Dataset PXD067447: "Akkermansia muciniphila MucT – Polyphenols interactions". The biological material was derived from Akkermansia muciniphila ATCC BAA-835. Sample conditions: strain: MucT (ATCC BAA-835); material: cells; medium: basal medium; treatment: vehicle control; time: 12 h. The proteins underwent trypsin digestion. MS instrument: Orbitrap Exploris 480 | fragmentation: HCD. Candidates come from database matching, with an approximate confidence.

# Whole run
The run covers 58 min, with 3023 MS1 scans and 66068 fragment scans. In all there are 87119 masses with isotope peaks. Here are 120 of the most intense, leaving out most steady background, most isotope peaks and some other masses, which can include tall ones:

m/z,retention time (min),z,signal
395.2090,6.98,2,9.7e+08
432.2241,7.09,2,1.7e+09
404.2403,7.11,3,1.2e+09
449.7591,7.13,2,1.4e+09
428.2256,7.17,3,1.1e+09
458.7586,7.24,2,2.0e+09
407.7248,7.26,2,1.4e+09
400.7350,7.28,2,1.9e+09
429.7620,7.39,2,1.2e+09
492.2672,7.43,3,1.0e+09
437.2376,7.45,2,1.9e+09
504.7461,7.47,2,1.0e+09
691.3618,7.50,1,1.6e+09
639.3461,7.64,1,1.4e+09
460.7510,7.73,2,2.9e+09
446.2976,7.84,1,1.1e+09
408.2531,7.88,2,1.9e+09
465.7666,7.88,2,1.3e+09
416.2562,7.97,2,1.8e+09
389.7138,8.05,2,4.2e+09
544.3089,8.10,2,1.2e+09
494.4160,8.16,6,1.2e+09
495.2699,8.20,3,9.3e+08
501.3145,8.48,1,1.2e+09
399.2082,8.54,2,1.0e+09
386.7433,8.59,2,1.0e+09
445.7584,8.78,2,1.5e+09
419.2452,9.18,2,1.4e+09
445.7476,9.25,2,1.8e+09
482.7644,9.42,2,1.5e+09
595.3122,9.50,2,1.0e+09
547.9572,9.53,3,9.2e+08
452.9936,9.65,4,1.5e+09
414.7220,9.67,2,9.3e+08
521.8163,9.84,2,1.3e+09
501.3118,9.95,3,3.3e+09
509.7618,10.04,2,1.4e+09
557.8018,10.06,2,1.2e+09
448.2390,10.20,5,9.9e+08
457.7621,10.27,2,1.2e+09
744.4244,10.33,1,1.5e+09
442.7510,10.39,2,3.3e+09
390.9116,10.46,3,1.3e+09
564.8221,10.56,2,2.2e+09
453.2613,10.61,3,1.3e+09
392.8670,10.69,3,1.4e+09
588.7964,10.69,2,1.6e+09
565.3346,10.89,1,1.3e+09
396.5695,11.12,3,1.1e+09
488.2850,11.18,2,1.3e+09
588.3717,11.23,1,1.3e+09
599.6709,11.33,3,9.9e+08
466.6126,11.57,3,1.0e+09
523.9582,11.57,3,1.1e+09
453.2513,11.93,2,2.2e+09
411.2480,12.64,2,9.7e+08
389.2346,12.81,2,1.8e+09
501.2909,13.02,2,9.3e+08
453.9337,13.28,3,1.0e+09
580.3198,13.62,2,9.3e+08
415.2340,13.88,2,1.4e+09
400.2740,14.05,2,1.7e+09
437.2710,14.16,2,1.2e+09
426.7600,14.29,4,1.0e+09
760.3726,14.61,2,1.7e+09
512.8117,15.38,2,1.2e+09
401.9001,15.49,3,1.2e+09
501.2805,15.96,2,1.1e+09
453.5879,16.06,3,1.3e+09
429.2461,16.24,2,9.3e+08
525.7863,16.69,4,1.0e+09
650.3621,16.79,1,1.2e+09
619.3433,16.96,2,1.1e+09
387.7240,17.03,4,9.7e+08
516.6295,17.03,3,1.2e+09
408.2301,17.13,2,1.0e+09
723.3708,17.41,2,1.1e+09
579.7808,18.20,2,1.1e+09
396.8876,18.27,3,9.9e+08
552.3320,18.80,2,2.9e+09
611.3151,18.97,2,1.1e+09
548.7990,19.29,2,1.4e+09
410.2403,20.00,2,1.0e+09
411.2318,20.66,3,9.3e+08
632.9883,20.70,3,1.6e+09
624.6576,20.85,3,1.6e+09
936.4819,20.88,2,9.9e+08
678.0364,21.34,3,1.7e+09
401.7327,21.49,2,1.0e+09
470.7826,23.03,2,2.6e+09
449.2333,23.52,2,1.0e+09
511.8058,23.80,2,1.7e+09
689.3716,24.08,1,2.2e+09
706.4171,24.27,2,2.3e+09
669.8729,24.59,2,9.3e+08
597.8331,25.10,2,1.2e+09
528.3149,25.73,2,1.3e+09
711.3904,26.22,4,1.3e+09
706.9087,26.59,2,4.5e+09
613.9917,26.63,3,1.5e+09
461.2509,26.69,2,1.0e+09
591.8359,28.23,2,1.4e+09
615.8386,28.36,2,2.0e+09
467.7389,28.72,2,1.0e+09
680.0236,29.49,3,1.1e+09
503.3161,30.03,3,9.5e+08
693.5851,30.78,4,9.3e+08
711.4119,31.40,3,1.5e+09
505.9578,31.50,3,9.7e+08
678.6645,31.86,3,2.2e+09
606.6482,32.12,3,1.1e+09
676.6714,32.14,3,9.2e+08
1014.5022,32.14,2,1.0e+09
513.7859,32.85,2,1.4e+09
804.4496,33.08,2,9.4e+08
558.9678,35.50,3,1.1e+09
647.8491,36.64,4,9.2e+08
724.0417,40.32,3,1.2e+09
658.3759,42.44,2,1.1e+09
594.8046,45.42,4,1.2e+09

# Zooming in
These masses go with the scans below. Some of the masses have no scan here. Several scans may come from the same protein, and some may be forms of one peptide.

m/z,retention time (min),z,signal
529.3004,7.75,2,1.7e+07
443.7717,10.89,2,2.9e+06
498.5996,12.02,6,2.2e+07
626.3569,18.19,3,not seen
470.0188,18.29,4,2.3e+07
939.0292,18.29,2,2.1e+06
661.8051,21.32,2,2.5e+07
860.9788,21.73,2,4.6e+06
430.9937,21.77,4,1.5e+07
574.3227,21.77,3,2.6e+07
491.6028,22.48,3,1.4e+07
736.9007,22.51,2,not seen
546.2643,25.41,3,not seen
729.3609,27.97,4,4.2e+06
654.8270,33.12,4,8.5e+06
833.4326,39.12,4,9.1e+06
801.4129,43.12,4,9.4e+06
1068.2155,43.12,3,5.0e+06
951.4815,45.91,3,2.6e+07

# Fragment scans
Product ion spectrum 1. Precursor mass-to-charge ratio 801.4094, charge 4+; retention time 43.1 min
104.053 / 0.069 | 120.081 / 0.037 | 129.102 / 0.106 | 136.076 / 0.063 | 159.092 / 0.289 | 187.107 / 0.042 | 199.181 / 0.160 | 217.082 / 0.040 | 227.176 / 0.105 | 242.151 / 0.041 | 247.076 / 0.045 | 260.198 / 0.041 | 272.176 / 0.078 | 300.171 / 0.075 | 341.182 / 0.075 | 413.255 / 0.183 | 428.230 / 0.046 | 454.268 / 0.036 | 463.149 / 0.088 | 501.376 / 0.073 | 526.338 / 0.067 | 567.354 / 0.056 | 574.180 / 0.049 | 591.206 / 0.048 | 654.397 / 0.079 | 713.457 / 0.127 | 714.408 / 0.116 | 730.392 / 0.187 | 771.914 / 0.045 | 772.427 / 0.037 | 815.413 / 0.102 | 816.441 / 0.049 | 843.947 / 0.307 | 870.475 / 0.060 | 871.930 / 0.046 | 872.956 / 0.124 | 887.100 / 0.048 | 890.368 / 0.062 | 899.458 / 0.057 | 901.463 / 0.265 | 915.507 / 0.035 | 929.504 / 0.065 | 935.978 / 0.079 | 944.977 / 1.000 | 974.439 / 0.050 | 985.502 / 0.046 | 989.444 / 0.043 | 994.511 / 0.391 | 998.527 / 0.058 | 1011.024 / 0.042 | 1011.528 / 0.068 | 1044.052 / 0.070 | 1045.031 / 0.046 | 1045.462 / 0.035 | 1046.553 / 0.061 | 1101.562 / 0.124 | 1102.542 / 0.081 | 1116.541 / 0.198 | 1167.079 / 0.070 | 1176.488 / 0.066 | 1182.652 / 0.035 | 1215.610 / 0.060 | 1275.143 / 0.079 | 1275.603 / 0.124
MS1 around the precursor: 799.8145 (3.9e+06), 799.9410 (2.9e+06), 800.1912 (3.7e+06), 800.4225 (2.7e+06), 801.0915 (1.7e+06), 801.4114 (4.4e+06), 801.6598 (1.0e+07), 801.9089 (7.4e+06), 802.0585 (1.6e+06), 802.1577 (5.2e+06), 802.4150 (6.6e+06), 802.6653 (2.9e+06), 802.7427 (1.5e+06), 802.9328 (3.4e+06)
Identified fragments:
m/z 260.198: y2 +LK
m/z 501.376: y4 +KI
m/z 713.457: y6 +PD
m/z 714.408: y13^2+
m/z 771.914: y14^2+ +D
m/z 843.947: y16^2+ +GS
m/z 901.463: y17^2+ +D
m/z 944.977: y18^2+ +S
m/z 994.511: y19^2+ +V
m/z 1044.052: y20^2+ +V
m/z 1101.562: y21^2+ +D
m/z 1167.079: y22^2+ +M
m/z 227.176: b2 +LL
m/z 413.255: b3 +W
m/z 526.338: b4 +L
m/z 654.397: b5 +Q
m/z 870.475: b7 +SE
m/z 1116.541: b9 +MD
m/z 1215.610: b10 +V
m/z 129.102: y1-H2O
m/z 935.978: y18-H2O^2+
m/z 985.502: y19-H2O^2+
m/z 199.181: a2
m/z 187.107: VS internal
m/z 217.082: SE internal
m/z 242.151: LQ internal
m/z 247.076: MD internal
m/z 272.176: LW-CO internal
m/z 300.171: LW internal
m/z 341.182: PDK internal
m/z 428.230: WLQ internal
m/z 454.268: PDKI internal
m/z 463.149: SEMD internal
m/z 567.354: PDKIL internal
m/z 104.053: imm(M)
m/z 159.092: imm(W)
Proposed sequence: LLWLQSEMDVVSDGSDGDRLAAMPDKILK
Probability correct: 99%
Source protein: Uncharacterized protein (Amuc_0364, B2UMZ7)

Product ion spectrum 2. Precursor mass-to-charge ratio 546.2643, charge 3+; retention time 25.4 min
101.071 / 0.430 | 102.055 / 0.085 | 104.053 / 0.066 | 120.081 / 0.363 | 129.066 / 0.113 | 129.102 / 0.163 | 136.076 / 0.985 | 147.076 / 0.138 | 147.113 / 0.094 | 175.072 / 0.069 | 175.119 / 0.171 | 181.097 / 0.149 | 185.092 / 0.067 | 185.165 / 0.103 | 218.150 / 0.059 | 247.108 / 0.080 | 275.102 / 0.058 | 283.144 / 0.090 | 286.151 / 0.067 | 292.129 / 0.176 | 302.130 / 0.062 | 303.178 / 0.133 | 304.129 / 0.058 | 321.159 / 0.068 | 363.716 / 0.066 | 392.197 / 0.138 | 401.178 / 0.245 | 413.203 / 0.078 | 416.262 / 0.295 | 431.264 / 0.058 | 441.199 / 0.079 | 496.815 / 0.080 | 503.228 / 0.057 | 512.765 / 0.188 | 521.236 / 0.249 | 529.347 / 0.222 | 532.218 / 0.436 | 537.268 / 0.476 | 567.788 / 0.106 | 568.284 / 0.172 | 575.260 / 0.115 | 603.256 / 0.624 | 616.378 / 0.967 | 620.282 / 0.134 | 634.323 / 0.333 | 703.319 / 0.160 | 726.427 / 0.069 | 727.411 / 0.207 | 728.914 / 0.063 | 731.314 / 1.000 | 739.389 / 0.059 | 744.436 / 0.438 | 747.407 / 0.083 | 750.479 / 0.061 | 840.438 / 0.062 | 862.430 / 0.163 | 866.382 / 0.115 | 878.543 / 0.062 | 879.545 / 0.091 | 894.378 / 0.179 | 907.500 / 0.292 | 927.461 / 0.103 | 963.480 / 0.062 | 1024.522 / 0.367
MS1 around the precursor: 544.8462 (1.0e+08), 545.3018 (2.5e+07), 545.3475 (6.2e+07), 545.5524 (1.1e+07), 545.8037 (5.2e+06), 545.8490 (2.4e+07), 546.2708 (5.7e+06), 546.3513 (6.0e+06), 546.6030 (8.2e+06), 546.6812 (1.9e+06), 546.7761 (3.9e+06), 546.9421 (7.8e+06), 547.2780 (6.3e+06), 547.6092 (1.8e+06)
Identified fragments:
m/z 147.113: y1 +K
m/z 739.389: y5
m/z 840.438: y6 +T
m/z 927.461: y7 +S
m/z 1024.522: y8 +P
m/z 512.765: y8^2+
m/z 175.072: b2 +SS
m/z 129.102: y1-H2O
m/z 567.788: y9-H2O^2+
m/z 568.284: y9-NH3^2+
m/z 304.129: b3-H2O
m/z 147.076: a2
m/z 101.071: imm(Q)
m/z 120.081: imm(F)
m/z 136.076: imm(Y)
Proposed sequence: SSFYQPSTSYRWK
Probability correct: 99%
Source protein: Uncharacterized protein (Amuc_0364, B2UMZ7)
Likely interfering peptide: REDMAQYQSLIQR, 3+, precursor 546.61. Ions: y1 175.119, b2 286.151, y2 303.178, b3 401.178, y3 416.262, y4 529.347, b4 532.218, b5 603.256, y5 616.378, b6 731.314, y6 744.436, b7 894.378, y7 907.500

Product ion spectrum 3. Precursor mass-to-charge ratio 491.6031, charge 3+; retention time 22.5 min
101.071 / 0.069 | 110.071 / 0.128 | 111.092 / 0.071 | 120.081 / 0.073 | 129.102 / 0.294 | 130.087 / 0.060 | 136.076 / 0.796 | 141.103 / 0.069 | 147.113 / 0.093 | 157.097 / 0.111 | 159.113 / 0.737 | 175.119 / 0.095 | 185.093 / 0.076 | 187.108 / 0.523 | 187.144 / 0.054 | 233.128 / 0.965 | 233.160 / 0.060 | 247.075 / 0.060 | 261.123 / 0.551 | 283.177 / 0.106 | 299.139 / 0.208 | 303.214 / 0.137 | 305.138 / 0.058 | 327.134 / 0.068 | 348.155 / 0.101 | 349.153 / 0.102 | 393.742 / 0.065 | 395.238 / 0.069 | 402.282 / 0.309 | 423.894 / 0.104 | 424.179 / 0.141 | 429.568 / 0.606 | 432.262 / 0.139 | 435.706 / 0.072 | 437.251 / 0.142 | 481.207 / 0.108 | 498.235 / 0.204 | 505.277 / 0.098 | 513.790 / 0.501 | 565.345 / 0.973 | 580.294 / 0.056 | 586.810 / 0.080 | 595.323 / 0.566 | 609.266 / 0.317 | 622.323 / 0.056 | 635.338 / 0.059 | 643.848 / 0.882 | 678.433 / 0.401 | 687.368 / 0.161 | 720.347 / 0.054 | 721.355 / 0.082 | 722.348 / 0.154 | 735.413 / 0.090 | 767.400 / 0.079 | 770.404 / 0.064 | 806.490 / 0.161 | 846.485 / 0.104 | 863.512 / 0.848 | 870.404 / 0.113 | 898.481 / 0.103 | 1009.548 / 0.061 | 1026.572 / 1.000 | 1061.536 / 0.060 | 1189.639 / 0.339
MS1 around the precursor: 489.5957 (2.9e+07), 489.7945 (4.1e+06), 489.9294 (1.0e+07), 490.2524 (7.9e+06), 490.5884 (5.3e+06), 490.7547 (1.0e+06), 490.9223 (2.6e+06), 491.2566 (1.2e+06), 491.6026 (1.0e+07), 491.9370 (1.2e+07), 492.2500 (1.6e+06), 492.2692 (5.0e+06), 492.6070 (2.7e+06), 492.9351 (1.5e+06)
Identified fragments:
m/z 147.113: y1 +K
m/z 303.214: y2 +R
m/z 402.282: y3 +V
m/z 565.345: y4 +Y
m/z 283.177: y4^2+
m/z 678.433: y5 +I
m/z 806.490: y6 +Q
m/z 863.512: y7 +G
m/z 432.262: y7^2+
m/z 1026.572: y8 +Y
m/z 513.790: y8^2+
m/z 1189.639: y9 +Y
m/z 595.323: y9^2+
m/z 643.848: y10^2+ +P
m/z 429.568: y10^3+
m/z 687.368: y11^2+ +S
m/z 187.108: b2 +VS
m/z 129.102: y1-H2O
m/z 130.087: y1-NH3
m/z 395.238: y6-NH3^2+
m/z 846.485: y7-NH3
m/z 1009.548: y8-NH3
m/z 505.277: y8-NH3^2+
m/z 586.810: y9-NH3^2+
m/z 635.338: y10-NH3^2+
m/z 159.113: a2
m/z 157.097: SP-CO internal
m/z 185.093: SP internal
m/z 233.128: PY-CO internal
m/z 261.123: PY internal
m/z 299.139: YY-CO internal
m/z 327.134: YY internal
m/z 348.155: SPY internal
m/z 349.153: YGQ internal
m/z 481.207: PYYG internal
m/z 609.266: PYYGQ internal
m/z 722.348: PYYGQI internal
m/z 101.071: imm(Q)
m/z 136.076: imm(Y)
Proposed sequence: VSPYYGQIYVRK
Probability correct: 99%
Source protein: Uncharacterized protein (Amuc_0364, B2UMZ7)

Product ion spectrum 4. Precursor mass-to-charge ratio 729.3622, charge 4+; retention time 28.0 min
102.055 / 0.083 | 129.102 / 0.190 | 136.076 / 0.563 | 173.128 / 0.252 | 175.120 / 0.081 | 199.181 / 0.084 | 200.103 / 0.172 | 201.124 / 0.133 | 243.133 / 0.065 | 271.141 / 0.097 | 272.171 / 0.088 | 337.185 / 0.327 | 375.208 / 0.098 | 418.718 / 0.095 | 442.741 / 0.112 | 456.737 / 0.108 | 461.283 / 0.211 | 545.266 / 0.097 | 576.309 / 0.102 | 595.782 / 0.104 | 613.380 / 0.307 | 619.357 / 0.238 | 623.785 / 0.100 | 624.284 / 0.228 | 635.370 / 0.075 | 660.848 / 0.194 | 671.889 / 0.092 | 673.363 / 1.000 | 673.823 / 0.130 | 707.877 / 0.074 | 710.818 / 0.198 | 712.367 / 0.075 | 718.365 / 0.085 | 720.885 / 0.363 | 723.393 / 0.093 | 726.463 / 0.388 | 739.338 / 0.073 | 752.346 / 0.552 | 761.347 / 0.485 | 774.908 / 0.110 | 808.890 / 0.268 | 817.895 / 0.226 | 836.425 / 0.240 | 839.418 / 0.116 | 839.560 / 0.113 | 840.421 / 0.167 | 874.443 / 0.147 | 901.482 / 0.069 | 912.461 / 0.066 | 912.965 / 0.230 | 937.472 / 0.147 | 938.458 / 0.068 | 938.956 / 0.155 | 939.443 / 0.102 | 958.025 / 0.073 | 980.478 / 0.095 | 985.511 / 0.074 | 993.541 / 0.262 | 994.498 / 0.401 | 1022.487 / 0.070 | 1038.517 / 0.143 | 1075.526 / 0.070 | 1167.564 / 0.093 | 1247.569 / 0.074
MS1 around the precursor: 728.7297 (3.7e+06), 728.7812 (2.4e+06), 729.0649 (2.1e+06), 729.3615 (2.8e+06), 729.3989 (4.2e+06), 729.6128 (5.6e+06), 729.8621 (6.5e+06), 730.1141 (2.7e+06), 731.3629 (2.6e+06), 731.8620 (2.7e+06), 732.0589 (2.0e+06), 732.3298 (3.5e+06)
Identified fragments:
m/z 461.283: y4
m/z 576.309: y5 +D
m/z 673.363: y6 +P
m/z 337.185: y6^2+
m/z 836.425: y7 +Y
m/z 418.718: y7^2+
m/z 937.472: y8 +T
m/z 1038.517: y9 +T
m/z 1167.564: y10 +E
m/z 375.208: b6^2+
m/z 912.461: b7 +Y
m/z 456.737: b7^2+
m/z 1075.526: b8 +Y
m/z 595.782: b9^2+ +D
m/z 761.347: b12^2+ +TET
m/z 817.895: b13^2+ +I
m/z 874.443: b14^2+ +L
m/z 938.956: b15^2+ +E
m/z 129.102: y1-H2O
m/z 752.346: b12-H2O^2+
m/z 808.890: b13-H2O^2+
m/z 980.478: b16-H2O^2+
m/z 199.181: a2
m/z 243.133: LE internal
m/z 102.055: imm(E)
m/z 136.076: imm(Y)
Proposed sequence: LLDRHNYYDTETILETTYPDTGRK
Probability correct: 99%
Source protein: Uncharacterized protein (Amuc_0364, B2UMZ7)

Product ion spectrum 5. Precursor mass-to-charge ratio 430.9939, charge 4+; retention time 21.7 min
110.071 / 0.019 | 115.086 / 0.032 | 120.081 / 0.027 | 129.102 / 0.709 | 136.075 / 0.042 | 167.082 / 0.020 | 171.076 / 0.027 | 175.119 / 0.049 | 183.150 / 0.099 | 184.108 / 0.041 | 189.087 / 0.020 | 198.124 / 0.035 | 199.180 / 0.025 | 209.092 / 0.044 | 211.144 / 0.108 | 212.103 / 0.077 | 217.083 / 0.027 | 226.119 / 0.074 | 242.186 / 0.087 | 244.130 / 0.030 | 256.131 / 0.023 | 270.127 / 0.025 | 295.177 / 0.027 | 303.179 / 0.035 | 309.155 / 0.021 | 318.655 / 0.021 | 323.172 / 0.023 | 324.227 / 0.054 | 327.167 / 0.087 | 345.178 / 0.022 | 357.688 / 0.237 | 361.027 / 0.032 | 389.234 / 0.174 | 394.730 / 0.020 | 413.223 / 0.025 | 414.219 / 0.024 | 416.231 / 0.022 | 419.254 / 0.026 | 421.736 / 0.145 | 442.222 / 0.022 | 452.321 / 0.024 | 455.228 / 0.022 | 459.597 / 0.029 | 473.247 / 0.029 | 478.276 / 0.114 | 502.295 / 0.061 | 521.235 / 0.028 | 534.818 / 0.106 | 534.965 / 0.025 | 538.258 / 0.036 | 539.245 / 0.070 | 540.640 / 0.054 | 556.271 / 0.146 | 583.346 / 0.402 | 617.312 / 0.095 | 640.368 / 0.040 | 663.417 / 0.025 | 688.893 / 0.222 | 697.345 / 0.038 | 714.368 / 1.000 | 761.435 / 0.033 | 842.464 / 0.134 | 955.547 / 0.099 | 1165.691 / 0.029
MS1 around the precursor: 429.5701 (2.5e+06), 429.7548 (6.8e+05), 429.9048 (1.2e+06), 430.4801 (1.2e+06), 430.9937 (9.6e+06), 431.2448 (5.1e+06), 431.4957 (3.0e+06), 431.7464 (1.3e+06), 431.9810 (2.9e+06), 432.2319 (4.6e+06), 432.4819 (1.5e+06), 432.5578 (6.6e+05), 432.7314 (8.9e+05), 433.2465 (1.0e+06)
Identified fragments:
m/z 175.119: y1 +R
m/z 303.179: y2 +Q
m/z 617.312: y4 +WQ
m/z 714.368: y5 +P
m/z 357.688: y5^2+
m/z 842.464: y6 +K
m/z 421.736: y6^2+
m/z 955.547: y7 +L
m/z 478.276: y7^2+
m/z 534.818: y8^2+ +L
m/z 1165.691: y9 +P
m/z 583.346: y9^2+
m/z 389.234: y9^3+
m/z 640.368: y10^2+ +N
m/z 688.893: y11^2+ +P
m/z 459.597: y11^3+
m/z 502.295: y12^3+ +K
m/z 540.640: y13^3+ +D
m/z 217.083: b2 +TD
m/z 345.178: b3 +K
m/z 556.271: b5 +PN
m/z 327.167: b6^2+ +P
m/z 697.345: y5-NH3
m/z 413.223: y6-NH3^2+
m/z 538.258: b5-H2O
m/z 539.245: b5-NH3
m/z 270.127: b5-NH3^2+
m/z 318.655: b6-NH3^2+
m/z 189.087: a2
m/z 183.150: PL-CO internal
m/z 184.108: PN-CO internal
m/z 211.144: PL internal
m/z 212.103: PN internal
m/z 242.186: LK internal
m/z 244.130: DK internal
m/z 309.155: PNP internal
m/z 324.227: PLL internal
m/z 452.321: PLLK internal
m/z 455.228: DKPN internal
m/z 663.417: PNPLLK internal
Proposed sequence: TDKPNPLLKPWQQR
Probability correct: 99%
Source protein: Uncharacterized protein (Amuc_0364, B2UMZ7)

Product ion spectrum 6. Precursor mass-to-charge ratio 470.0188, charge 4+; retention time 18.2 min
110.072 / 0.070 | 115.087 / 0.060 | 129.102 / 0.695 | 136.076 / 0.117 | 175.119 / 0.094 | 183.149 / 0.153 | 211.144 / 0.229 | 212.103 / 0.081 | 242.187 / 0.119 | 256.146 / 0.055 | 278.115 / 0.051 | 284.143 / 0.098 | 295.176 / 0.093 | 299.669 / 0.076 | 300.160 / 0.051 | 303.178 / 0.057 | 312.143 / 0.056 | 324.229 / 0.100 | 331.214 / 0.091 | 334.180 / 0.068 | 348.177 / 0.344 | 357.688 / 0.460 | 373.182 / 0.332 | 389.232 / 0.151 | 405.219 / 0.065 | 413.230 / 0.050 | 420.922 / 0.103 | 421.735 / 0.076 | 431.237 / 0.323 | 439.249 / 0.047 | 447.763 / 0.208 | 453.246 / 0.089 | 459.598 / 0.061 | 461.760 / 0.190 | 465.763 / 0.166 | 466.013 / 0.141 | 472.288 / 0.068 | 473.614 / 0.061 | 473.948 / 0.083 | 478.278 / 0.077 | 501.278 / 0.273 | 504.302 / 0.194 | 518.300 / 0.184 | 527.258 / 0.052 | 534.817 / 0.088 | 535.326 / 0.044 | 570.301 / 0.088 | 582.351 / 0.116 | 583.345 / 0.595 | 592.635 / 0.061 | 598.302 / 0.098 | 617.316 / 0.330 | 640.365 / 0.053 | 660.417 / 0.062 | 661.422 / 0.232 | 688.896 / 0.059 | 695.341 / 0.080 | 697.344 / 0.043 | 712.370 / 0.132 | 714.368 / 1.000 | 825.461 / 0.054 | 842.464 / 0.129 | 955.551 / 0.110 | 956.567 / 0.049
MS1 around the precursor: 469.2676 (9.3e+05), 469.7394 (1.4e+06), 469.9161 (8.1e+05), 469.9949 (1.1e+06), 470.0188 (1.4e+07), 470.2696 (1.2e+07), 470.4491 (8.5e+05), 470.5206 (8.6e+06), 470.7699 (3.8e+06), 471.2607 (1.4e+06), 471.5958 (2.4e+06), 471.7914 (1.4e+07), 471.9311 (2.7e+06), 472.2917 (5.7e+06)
Compared with scan 5, this peptide measures about 156.10 Da heavier. Shared peaks include scan 5's y7, y7^2+, y8^2+, y9^2+, y9^3+, y10^2+, y11^2+ and y11^3+. Shifted by that mass, divided by the ion's charge: scan 5's b2 to 373.182 (b3 here), b3 to 501.278 (b4 here), b5 to 712.370 (b6 here), b6^2+ to 405.219 (b7^2+ here).
Identified fragments:
m/z 175.119: y1 +R
m/z 303.178: y2 +Q
m/z 431.237: y3 +Q
m/z 617.316: y4 +W
m/z 714.368: y5 +P
m/z 357.688: y5^2+
m/z 842.464: y6 +K
m/z 421.735: y6^2+
m/z 955.551: y7 +L
m/z 478.278: y7^2+
m/z 534.817: y8^2+ +L
m/z 583.345: y9^2+ +P
m/z 389.232: y9^3+
m/z 640.365: y10^2+ +N
m/z 688.896: y11^2+ +P
m/z 459.598: y11^3+
m/z 373.182: b3 +RTD
m/z 501.278: b4 +K
m/z 299.669: b5^2+ +P
m/z 712.370: b6 +N
m/z 405.219: b7^2+ +P
m/z 461.760: b8^2+ +L
m/z 518.300: b9^2+ +L
m/z 582.351: b10^2+ +K
m/z 420.922: b11^3+ +P
m/z 697.344: y5-NH3
m/z 695.341: b6-NH3
m/z 348.177: b6-NH3^2+
m/z 453.246: b8-NH3^2+
m/z 465.763: parent-NH3^4+
m/z 183.149: PL-CO internal
m/z 211.144: PL internal
m/z 212.103: PN internal
m/z 242.187: LK internal
m/z 324.229: PLL internal
m/z 535.326: PNPLL internal
m/z 466.013: parent-NH3^4+ 13C
Proposed sequence: RTDKPNPLLKPWQQR
Probability correct: 99%
Source protein: Uncharacterized protein (Amuc_0364, B2UMZ7)

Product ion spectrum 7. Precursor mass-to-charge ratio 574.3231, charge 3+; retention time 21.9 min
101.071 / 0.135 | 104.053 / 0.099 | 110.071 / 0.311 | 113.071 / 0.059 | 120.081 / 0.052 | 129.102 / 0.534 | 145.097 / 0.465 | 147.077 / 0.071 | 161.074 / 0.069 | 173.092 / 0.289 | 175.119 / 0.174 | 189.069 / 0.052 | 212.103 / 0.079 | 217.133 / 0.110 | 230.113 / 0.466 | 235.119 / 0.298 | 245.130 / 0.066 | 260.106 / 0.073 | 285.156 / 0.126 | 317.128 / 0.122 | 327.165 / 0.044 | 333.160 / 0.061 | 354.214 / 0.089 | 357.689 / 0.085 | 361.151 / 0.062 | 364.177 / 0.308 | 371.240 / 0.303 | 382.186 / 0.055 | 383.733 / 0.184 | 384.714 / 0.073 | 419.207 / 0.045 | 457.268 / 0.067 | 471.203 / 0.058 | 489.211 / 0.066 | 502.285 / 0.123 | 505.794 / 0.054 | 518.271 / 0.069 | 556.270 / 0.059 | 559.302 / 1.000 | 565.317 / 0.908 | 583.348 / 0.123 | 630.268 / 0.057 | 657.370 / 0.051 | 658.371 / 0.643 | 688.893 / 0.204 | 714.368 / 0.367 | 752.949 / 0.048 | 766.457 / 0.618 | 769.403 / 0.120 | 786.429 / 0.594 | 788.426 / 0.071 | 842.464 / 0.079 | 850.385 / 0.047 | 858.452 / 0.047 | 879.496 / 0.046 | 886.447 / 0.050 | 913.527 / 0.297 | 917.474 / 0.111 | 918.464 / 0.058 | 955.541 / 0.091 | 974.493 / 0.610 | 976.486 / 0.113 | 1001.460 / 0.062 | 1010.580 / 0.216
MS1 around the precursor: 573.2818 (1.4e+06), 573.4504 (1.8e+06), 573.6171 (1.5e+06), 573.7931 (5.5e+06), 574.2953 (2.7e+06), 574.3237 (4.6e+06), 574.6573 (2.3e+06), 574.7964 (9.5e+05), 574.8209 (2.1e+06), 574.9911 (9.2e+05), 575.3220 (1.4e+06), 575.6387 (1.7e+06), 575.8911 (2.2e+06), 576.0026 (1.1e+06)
Same neutral mass as scan 5, at another charge and at about the same time. The peaks in common include scan 5's b6^2+, y1, y5, y5^2+, y6, y7, y9^2+ and y11^2+.
Identified fragments:
m/z 175.119: y1 +R
m/z 714.368: y5
m/z 357.689: y5^2+
m/z 842.464: y6 +K
m/z 955.541: y7 +L
m/z 583.348: y9^2+ +PL
m/z 688.893: y11^2+ +PN
m/z 752.949: y12^2+ +K
m/z 173.092: b3^2+ +TDK
m/z 556.270: b5 +PN
m/z 327.165: b6^2+ +P
m/z 879.496: b8 +LL
m/z 101.071: imm(Q)
Proposed sequence: TDKPNPLLKPWQQR
Probability correct: 90%
Source protein: Uncharacterized protein (Amuc_0364, B2UMZ7)
Likely interfering peptide: TAGMQVGMPVR, 2+, precursor 573.79. Ions: b3 230.113, b4 361.151, y3 371.240, b5 489.211, y4 502.285, y5 559.302, y6 658.371, y7 786.429, y8 917.474, y9 974.493

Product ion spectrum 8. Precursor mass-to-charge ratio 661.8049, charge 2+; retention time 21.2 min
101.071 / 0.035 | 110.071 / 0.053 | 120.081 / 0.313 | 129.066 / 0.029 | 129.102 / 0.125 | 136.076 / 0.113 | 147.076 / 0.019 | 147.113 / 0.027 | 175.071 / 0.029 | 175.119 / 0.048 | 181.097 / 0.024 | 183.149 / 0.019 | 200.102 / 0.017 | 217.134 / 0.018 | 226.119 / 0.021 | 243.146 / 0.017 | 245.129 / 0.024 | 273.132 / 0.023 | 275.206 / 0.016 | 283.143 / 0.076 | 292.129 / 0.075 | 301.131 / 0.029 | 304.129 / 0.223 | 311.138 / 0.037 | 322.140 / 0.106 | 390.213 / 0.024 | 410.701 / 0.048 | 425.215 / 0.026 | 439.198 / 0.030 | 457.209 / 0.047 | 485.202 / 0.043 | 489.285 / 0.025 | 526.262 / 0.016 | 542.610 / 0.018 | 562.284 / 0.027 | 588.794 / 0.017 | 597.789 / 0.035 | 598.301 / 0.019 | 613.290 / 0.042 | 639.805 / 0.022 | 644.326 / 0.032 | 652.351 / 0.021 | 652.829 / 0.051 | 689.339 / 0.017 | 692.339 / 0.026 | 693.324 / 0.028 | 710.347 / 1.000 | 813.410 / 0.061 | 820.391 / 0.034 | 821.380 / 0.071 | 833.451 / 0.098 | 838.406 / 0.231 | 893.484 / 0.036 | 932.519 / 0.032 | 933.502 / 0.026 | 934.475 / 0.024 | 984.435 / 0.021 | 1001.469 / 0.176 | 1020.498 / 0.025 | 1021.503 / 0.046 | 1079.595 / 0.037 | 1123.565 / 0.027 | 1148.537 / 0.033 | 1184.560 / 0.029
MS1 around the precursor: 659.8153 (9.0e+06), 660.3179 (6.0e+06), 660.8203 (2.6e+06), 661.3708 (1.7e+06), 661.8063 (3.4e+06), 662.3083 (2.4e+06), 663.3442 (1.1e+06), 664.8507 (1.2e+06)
Against scan 2, this peptide measures about 314.18 Da lighter. Shared peaks include scan 2's b2. Shifted by that mass: that scan's y5 to 425.215 (y3 here), y6 to 526.262 (y4 here), y7 to 613.290 (y5 here), y8 to 710.347 (y6 here).
Identified fragments:
m/z 175.119: y1 +R
m/z 425.215: y3 +SY
m/z 526.262: y4 +T
m/z 613.290: y5 +S
m/z 710.347: y6 +P
m/z 838.406: y7 +Q
m/z 1001.469: y8 +Y
m/z 1148.537: y9 +F
m/z 175.071: b2 +SS
m/z 322.140: b3 +F
m/z 485.202: b4 +Y
m/z 692.339: y6-H2O
m/z 693.324: y6-NH3
m/z 820.391: y7-H2O
m/z 821.380: y7-NH3
m/z 410.701: y7-H2O^2+
m/z 984.435: y8-NH3
m/z 304.129: b3-H2O
m/z 147.076: a2
m/z 457.209: a4
m/z 226.119: QP internal
m/z 283.143: FY-CO internal
m/z 292.129: YQ internal
m/z 311.138: FY internal
m/z 439.198: FYQ internal
m/z 101.071: imm(Q)
m/z 120.081: imm(F)
m/z 136.076: imm(Y)
Proposed sequence: SSFYQPSTSYR
Probability correct: 99%
Source protein: Uncharacterized protein (Amuc_0364, B2UMZ7)

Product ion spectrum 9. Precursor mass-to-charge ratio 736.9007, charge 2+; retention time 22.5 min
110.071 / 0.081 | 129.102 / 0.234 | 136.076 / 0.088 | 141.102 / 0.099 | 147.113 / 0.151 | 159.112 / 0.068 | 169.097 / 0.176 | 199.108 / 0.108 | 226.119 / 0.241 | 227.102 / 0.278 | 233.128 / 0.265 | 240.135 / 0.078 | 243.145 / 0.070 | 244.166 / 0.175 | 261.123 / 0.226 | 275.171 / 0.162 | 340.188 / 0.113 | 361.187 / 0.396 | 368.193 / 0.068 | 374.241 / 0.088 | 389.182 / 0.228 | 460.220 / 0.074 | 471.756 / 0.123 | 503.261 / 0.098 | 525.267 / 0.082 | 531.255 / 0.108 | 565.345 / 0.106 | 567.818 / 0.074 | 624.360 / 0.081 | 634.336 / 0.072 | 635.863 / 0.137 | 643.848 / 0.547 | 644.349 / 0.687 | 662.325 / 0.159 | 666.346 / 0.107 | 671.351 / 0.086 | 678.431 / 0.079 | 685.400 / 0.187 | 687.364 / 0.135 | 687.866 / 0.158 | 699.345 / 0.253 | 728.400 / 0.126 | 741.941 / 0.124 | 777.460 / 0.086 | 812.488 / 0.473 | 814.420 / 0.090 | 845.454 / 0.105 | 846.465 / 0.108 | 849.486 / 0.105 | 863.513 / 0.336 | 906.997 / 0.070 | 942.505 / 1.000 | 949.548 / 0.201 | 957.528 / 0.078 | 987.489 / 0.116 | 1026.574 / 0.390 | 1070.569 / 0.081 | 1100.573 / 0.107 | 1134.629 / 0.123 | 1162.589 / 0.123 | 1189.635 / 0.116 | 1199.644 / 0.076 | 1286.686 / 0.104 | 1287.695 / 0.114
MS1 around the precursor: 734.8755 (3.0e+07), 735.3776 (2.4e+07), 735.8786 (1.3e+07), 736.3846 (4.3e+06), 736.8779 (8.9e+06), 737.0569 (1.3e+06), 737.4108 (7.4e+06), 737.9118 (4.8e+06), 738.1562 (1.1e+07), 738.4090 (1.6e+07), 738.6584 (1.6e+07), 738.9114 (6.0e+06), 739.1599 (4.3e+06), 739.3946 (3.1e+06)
The same neutral mass as scan 3, in a different charge state and at about the same time. The peaks in common include scan 3's y1, y4, y5, y7, y8, y9, y10^2+ and y11^2+.
Identified fragments:
m/z 147.113: y1 +K
m/z 565.345: y4 +YVR
m/z 678.431: y5 +I
m/z 863.513: y7 +GQ
m/z 1026.574: y8 +Y
m/z 1189.635: y9 +Y
m/z 1286.686: y10 +P
m/z 643.848: y10^2+
m/z 687.364: y11^2+ +S
m/z 129.102: y1-H2O
m/z 169.097: b2-H2O
m/z 159.112: a2
m/z 136.076: imm(Y)
m/z 644.349: y10^2+ 13C
m/z 687.866: y11^2+ 13C
m/z 1287.695: y10 13C
Proposed sequence: VSPYYGQIYVRK
Probability correct: 99%
Source protein: Uncharacterized protein (Amuc_0364, B2UMZ7)
Likely interfering peptide: AAPAGYPPNYGGIPK, 2+, precursor 736.88. Ions: b3 240.135, y2 244.166, b5 368.193, b6 531.255, y8 845.454, y9 942.505, y11 1162.589

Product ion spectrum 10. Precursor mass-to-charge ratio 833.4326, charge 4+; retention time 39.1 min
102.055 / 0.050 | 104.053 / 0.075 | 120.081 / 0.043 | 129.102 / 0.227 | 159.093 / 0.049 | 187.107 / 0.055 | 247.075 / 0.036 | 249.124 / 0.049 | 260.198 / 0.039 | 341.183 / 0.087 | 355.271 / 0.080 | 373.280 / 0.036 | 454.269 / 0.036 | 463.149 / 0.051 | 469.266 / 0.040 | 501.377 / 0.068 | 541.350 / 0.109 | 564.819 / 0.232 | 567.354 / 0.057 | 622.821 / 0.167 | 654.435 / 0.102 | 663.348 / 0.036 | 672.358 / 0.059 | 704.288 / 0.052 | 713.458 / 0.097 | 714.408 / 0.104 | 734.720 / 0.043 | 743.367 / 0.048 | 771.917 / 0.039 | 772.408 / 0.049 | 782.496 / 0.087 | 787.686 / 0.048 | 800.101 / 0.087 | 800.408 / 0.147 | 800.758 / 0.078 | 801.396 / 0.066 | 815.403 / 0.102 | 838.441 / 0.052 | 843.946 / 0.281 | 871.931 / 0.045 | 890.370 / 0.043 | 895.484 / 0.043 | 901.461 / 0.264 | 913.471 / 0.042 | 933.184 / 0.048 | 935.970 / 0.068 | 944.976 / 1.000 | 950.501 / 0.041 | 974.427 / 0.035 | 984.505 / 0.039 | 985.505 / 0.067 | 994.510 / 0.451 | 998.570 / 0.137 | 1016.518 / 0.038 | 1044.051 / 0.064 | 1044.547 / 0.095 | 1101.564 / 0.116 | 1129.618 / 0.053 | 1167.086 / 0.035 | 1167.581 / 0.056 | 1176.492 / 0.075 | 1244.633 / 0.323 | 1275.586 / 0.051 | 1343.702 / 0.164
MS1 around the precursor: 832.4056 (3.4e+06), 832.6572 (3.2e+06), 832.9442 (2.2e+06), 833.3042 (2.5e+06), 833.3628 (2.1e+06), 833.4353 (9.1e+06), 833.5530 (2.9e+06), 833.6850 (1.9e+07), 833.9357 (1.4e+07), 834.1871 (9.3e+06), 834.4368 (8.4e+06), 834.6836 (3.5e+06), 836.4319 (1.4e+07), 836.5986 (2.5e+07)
Relative to scan 1, this peptide measures about 128.09 Da heavier. Recurring here: scan 1's y14^2+, y16^2+, y17^2+, y18^2+, y19^2+, y20^2+, y21^2+ and y22^2+. Moved by the same mass: scan 1's b2 to 355.271 (b3 here), b3 to 541.350 (b4 here), b4 to 654.435 (b5 here), b5 to 782.496 (b6 here), b7 to 998.570 (b8 here).
Identified fragments:
m/z 260.198: y2 +LK
m/z 373.280: y3 +I
m/z 501.377: y4 +K
m/z 713.458: y6 +PD
m/z 714.408: y13^2+
m/z 771.917: y14^2+ +D
m/z 843.946: y16^2+ +GS
m/z 901.461: y17^2+ +D
m/z 944.976: y18^2+ +S
m/z 994.510: y19^2+ +V
m/z 663.348: y19^3+
m/z 1044.051: y20^2+ +V
m/z 1101.564: y21^2+ +D
m/z 1167.086: y22^2+ +M
m/z 355.271: b3 +KLL
m/z 541.350: b4 +W
m/z 654.435: b5 +L
m/z 782.496: b6 +Q
m/z 998.570: b8 +SE
m/z 1129.618: b9 +M
m/z 1244.633: b10 +D
m/z 622.821: b10^2+
m/z 1343.702: b11 +V
m/z 672.358: b11^2+
m/z 129.102: y1-H2O
m/z 935.970: y18-H2O^2+
m/z 985.505: y19-H2O^2+
m/z 187.107: VS internal
m/z 247.075: MD internal
m/z 341.183: PDK internal
m/z 454.269: PDKI internal
m/z 463.149: SEMD internal
m/z 567.354: PDKIL internal
m/z 102.055: imm(E)
m/z 104.053: imm(M)
m/z 159.093: imm(W)
m/z 1044.547: y20^2+ 13C
m/z 1167.581: y22^2+ 13C
Proposed sequence: KLLWLQSEMDVVSDGSDGDRLAAMPDKILK
Probability correct: 99%
Source protein: Uncharacterized protein (Amuc_0364, B2UMZ7)

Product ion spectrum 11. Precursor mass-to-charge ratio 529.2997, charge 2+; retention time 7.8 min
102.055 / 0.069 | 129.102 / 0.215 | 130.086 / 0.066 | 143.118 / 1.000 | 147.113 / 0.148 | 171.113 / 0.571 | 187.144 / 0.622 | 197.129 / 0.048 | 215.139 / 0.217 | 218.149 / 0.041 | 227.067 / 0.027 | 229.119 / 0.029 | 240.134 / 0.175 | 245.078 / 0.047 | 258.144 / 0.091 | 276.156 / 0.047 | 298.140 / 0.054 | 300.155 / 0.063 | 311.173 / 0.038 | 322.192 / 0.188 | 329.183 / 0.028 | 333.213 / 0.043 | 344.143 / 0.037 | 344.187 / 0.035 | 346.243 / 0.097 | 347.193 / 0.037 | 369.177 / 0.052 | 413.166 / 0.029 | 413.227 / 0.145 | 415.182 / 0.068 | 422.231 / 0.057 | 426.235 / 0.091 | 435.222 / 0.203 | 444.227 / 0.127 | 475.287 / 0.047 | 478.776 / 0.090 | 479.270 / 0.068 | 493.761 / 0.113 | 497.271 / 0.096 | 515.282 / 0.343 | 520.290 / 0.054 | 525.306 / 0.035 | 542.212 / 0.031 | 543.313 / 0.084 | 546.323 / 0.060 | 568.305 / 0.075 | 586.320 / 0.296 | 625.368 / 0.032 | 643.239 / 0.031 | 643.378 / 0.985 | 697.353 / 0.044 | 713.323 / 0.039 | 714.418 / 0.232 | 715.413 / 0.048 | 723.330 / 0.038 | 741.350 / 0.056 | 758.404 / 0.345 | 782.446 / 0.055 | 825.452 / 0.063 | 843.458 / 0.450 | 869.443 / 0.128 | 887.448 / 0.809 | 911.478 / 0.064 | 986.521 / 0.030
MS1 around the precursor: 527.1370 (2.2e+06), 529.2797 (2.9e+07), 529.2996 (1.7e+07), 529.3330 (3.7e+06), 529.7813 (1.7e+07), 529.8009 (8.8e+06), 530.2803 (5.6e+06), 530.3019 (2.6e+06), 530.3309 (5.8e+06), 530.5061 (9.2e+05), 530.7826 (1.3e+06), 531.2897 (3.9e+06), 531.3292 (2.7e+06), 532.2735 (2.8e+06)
Identified fragments:
m/z 147.113: y1 +K
m/z 276.156: y2 +E
m/z 347.193: y3 +A
m/z 515.282: y5 +PA
m/z 258.144: y5^2+
m/z 586.320: y6 +A
m/z 714.418: y7 +K
m/z 843.458: y8 +E
m/z 422.231: y8^2+
m/z 478.776: y9^2+ +L
m/z 215.139: b2 +TL
m/z 344.187: b3 +E
m/z 543.313: b5 +KA
m/z 782.446: b8 +PAA
m/z 911.478: b9 +E
m/z 129.102: y1-H2O
m/z 130.086: y1-NH3
m/z 329.183: y3-H2O
m/z 497.271: y5-H2O
m/z 568.305: y6-H2O
m/z 825.452: y8-H2O
m/z 413.227: y8-H2O^2+
m/z 197.129: b2-H2O
m/z 525.306: b5-H2O
m/z 187.144: a2
m/z 520.290: parent-H2O^2+
m/z 240.134: APA internal
m/z 311.173: APAA internal
m/z 369.177: PAAE internal
m/z 426.235: EKAP internal
m/z 102.055: imm(E)
Proposed sequence: TLEKAPAAEK
Probability correct: 99%
Source protein: Uncharacterized protein (Amuc_0364, B2UMZ7)
Likely interfering peptide: AVEDPAEKAK, 2+, precursor 529.28. Ions: b2 171.113, y2 218.149, b3 300.155, y3 346.243, b4 415.182, y4 475.287, y5 546.323, y6 643.378, y7 758.404, y8 887.448, y9 986.521

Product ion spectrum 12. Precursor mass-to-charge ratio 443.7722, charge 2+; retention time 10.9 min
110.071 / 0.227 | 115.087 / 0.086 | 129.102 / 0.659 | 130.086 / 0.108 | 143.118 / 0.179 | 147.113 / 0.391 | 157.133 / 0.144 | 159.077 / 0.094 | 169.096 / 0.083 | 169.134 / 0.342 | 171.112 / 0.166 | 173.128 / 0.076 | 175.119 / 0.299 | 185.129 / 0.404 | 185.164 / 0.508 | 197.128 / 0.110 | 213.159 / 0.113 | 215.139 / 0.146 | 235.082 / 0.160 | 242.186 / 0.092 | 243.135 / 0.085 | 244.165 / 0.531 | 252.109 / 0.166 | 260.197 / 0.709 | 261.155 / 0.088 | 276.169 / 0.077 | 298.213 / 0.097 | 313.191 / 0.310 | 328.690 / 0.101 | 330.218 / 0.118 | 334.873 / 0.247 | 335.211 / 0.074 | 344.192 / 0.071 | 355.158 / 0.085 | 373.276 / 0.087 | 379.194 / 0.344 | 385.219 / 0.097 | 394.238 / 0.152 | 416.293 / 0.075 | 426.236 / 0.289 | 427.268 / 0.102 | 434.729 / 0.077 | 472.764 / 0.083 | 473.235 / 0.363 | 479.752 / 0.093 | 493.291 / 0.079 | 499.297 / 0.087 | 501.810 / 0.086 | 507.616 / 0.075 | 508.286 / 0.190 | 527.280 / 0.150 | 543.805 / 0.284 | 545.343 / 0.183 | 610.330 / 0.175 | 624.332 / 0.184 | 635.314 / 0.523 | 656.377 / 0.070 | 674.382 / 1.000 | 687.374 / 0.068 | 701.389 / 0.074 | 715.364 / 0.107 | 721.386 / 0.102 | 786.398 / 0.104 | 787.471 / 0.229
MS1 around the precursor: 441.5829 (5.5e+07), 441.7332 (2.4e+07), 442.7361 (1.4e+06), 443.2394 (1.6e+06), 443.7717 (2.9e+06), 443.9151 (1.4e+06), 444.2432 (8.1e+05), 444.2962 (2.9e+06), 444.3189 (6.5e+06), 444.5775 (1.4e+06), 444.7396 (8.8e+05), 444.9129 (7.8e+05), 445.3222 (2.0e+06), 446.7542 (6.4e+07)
Identified fragments:
m/z 175.119: y1 +R
m/z 416.293: y3 +LK
m/z 545.343: y4 +E
m/z 674.382: y5 +E
m/z 787.471: y6 +I
m/z 394.238: y6^2+
m/z 213.159: b2 +VI
m/z 656.377: y5-H2O
m/z 328.690: y5-H2O^2+
m/z 185.164: a2
Proposed sequence: VIEELKR
Probability correct: 95%
Source protein: Uncharacterized protein (Amuc_0364, B2UMZ7)
Likely interfering peptide: ERVPQPPPGPEK, 3+, precursor 444.24. Ions: y1 147.113, b3 385.219, y5 527.280, b5 610.330, y6 624.332, y7 721.386

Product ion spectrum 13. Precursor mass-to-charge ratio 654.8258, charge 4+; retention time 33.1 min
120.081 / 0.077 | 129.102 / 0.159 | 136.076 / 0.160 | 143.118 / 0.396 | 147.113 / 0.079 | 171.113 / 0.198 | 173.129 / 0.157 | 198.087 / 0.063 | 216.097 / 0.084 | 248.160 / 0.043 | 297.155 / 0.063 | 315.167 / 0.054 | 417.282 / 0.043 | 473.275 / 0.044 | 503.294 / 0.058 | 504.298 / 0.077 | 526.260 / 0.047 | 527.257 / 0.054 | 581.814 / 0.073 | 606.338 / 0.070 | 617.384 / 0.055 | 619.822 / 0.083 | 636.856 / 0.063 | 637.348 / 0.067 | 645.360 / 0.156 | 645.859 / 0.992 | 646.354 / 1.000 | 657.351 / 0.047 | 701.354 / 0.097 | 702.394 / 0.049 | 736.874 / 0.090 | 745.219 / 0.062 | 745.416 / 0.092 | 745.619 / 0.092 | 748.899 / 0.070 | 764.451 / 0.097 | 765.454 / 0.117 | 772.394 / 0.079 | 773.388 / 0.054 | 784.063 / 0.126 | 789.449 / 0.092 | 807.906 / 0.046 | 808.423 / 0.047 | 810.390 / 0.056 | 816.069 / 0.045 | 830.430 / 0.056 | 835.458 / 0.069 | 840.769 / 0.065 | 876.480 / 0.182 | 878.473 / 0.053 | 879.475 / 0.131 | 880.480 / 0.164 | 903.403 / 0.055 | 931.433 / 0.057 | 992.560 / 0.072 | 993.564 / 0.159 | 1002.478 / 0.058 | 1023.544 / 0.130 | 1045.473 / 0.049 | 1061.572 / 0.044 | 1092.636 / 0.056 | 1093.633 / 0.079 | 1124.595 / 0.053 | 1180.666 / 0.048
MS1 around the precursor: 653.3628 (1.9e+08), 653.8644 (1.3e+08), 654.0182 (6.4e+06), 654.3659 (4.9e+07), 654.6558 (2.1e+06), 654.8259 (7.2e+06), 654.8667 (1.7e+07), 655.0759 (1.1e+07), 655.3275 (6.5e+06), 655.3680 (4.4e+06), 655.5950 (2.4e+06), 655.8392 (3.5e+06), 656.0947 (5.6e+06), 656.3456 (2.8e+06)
Identified fragments: no assignments
Proposed sequence: none found

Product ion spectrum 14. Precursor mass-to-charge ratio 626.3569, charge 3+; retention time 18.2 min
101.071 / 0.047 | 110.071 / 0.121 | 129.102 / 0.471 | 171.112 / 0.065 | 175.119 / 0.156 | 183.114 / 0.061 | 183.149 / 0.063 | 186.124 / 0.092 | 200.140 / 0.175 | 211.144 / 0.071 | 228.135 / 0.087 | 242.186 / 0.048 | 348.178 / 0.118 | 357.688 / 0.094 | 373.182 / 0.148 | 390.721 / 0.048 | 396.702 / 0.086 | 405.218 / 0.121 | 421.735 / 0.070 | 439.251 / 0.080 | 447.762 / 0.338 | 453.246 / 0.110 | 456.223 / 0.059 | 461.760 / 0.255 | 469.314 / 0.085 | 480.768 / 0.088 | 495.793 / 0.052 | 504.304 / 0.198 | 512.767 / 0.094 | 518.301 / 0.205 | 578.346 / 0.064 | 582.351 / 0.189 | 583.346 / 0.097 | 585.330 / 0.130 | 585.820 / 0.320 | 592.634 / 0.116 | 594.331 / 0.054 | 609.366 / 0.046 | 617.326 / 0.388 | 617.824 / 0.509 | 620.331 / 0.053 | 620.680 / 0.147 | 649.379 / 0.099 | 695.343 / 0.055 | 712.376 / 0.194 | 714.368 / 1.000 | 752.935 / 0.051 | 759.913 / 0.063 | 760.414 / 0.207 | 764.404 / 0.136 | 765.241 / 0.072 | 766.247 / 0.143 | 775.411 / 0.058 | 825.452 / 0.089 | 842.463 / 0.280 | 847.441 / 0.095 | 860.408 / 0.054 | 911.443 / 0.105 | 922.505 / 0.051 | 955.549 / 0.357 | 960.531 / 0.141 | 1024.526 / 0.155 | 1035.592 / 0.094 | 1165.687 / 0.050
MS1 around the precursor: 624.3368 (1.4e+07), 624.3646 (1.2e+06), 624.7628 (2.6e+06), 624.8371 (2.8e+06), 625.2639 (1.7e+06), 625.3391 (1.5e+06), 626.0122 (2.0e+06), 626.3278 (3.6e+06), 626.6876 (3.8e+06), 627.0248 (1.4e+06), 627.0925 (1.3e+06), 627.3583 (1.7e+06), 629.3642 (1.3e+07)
The same neutral mass as scan 6, at another charge and at about the same time. Shared peaks include scan 6's b10^2+, y1, y5, y5^2+, y6, y6^2+, y7 and y9^2+.
Identified fragments:
m/z 175.119: y1 +R
m/z 714.368: y5
m/z 357.688: y5^2+
m/z 842.463: y6 +K
m/z 421.735: y6^2+
m/z 955.549: y7 +L
m/z 1165.687: y9 +PL
m/z 583.346: y9^2+
m/z 752.935: y12^2+ +KPN
m/z 373.182: b3 +RTD
m/z 712.376: b6 +KPN
m/z 405.218: b7^2+ +P
m/z 922.505: b8 +L
m/z 461.760: b8^2+
m/z 1035.592: b9 +L
m/z 518.301: b9^2+
m/z 582.351: b10^2+ +K
m/z 695.343: b6-NH3
m/z 348.178: b6-NH3^2+
m/z 396.702: b7-NH3^2+
m/z 453.246: b8-NH3^2+
m/z 620.680: parent-NH3^3+
m/z 183.149: PL-CO internal
m/z 211.144: PL internal
m/z 242.186: LK internal
m/z 101.071: imm(Q)
Proposed sequence: RTDKPNPLLKPWQQR
Probability correct: 99%
Source protein: Uncharacterized protein (Amuc_0364, B2UMZ7)

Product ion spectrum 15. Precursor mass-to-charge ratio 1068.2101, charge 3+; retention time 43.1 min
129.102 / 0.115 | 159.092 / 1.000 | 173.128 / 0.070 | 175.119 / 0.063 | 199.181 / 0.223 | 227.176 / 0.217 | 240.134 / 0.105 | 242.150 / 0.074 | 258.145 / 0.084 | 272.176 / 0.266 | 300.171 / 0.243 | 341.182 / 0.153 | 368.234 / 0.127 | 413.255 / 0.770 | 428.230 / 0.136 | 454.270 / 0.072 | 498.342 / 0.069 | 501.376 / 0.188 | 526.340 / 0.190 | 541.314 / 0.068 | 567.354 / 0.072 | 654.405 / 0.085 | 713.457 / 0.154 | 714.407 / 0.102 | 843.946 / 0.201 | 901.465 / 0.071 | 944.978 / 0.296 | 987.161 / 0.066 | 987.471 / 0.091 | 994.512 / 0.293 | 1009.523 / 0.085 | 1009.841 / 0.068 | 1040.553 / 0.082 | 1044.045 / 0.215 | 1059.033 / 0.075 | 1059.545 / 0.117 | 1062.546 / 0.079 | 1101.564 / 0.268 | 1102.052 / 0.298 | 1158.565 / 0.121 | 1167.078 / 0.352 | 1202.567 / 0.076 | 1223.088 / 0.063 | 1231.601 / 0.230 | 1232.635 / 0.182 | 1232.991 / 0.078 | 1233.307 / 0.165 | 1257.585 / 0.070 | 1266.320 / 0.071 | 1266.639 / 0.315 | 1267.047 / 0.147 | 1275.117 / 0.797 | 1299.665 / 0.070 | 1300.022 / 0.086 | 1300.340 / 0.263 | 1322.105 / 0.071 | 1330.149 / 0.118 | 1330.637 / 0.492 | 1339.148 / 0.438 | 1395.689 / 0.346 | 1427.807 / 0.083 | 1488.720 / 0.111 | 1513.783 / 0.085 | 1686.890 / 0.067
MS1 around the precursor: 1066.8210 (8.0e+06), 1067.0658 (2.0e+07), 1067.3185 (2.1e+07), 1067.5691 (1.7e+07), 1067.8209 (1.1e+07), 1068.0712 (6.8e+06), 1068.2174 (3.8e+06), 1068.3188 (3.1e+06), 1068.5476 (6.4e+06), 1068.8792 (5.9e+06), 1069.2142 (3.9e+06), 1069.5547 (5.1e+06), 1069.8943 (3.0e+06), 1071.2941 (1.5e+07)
Same neutral mass as scan 1, at another charge and at about the same time. Shared peaks include that scan's y13^2+, y16^2+, y17^2+, y18^2+, y19^2+, y20^2+, y21^2+ and y22^2+.
Identified fragments:
m/z 501.376: y4
m/z 713.457: y6 +PD
m/z 1427.807: y13
m/z 714.407: y13^2+
m/z 1686.890: y16 +GSD
m/z 843.946: y16^2+
m/z 901.465: y17^2+ +D
m/z 944.978: y18^2+ +S
m/z 994.512: y19^2+ +V
m/z 1044.045: y20^2+ +V
m/z 1101.564: y21^2+ +D
m/z 1167.078: y22^2+ +M
m/z 1231.601: y23^2+ +E
m/z 1275.117: y24^2+ +S
m/z 1339.148: y25^2+ +Q
m/z 1395.689: y26^2+ +L
m/z 1488.720: y27^2+ +W
m/z 227.176: b2 +LL
m/z 413.255: b3 +W
m/z 526.340: b4 +L
m/z 654.405: b5 +Q
m/z 129.102: y1-H2O
m/z 1158.565: y22-NH3^2+
m/z 1223.088: y23-NH3^2+
m/z 1330.149: y25-H2O^2+
m/z 1330.637: y25-NH3^2+
m/z 199.181: a2
m/z 498.342: a4
m/z 1062.546: parent-NH3^3+
m/z 242.150: LQ internal
m/z 272.176: LW-CO internal
m/z 300.171: LW internal
m/z 341.182: PDK internal
m/z 428.230: WLQ internal
m/z 454.270: PDKI internal
m/z 541.314: LWLQ internal
m/z 567.354: PDKIL internal
m/z 159.092: imm(W)
Proposed sequence: LLWLQSEMDVVSDGSDGDRLAAMPDKILK
Probability correct: 99%
Source protein: Uncharacterized protein (Amuc_0364, B2UMZ7)

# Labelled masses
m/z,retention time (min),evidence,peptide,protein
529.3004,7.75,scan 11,TLEKAPAAEK,Uncharacterized protein (B2UMZ7)
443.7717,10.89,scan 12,VIEELKR,Uncharacterized protein (B2UMZ7)
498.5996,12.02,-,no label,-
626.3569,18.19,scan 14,RTDKPNPLLKPWQQR,Uncharacterized protein (B2UMZ7)
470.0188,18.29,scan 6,RTDKPNPLLKPWQQR,Uncharacterized protein (B2UMZ7)
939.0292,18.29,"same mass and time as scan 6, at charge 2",RTDKPNPLLKPWQQR,Uncharacterized protein (B2UMZ7)
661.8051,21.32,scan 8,SSFYQPSTSYR,Uncharacterized protein (B2UMZ7)
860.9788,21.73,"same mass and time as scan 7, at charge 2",TDKPNPLLKPWQQR,Uncharacterized protein (B2UMZ7)
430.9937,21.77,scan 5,TDKPNPLLKPWQQR,Uncharacterized protein (B2UMZ7)
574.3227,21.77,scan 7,TDKPNPLLKPWQQR,Uncharacterized protein (B2UMZ7)
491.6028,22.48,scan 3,VSPYYGQIYVRK,Uncharacterized protein (B2UMZ7)
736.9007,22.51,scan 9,VSPYYGQIYVRK,Uncharacterized protein (B2UMZ7)
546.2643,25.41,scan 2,SSFYQPSTSYRWK,Uncharacterized protein (B2UMZ7)
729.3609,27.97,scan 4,LLDRHNYYDTETILETTYPDTGRK,Uncharacterized protein (B2UMZ7)
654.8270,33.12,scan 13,no label,-
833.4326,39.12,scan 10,KLLWLQSEMDVVSDGSDGDRLAAMPDKILK,Uncharacterized protein (B2UMZ7)
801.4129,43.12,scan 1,LLWLQSEMDVVSDGSDGDRLAAMPDKILK,Uncharacterized protein (B2UMZ7)
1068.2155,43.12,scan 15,LLWLQSEMDVVSDGSDGDRLAAMPDKILK,Uncharacterized protein (B2UMZ7)
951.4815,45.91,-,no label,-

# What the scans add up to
- Scans 1, 2, 3, 4, 5, 6, 7, 8, 9, 10, 11, 12, 14 and 15: 10 peptides of Uncharacterized protein (Amuc_0364, B2UMZ7). These scans cover residues 199-210, 224-289, 291-305, 312-321 and 334-340 of its 526 residues.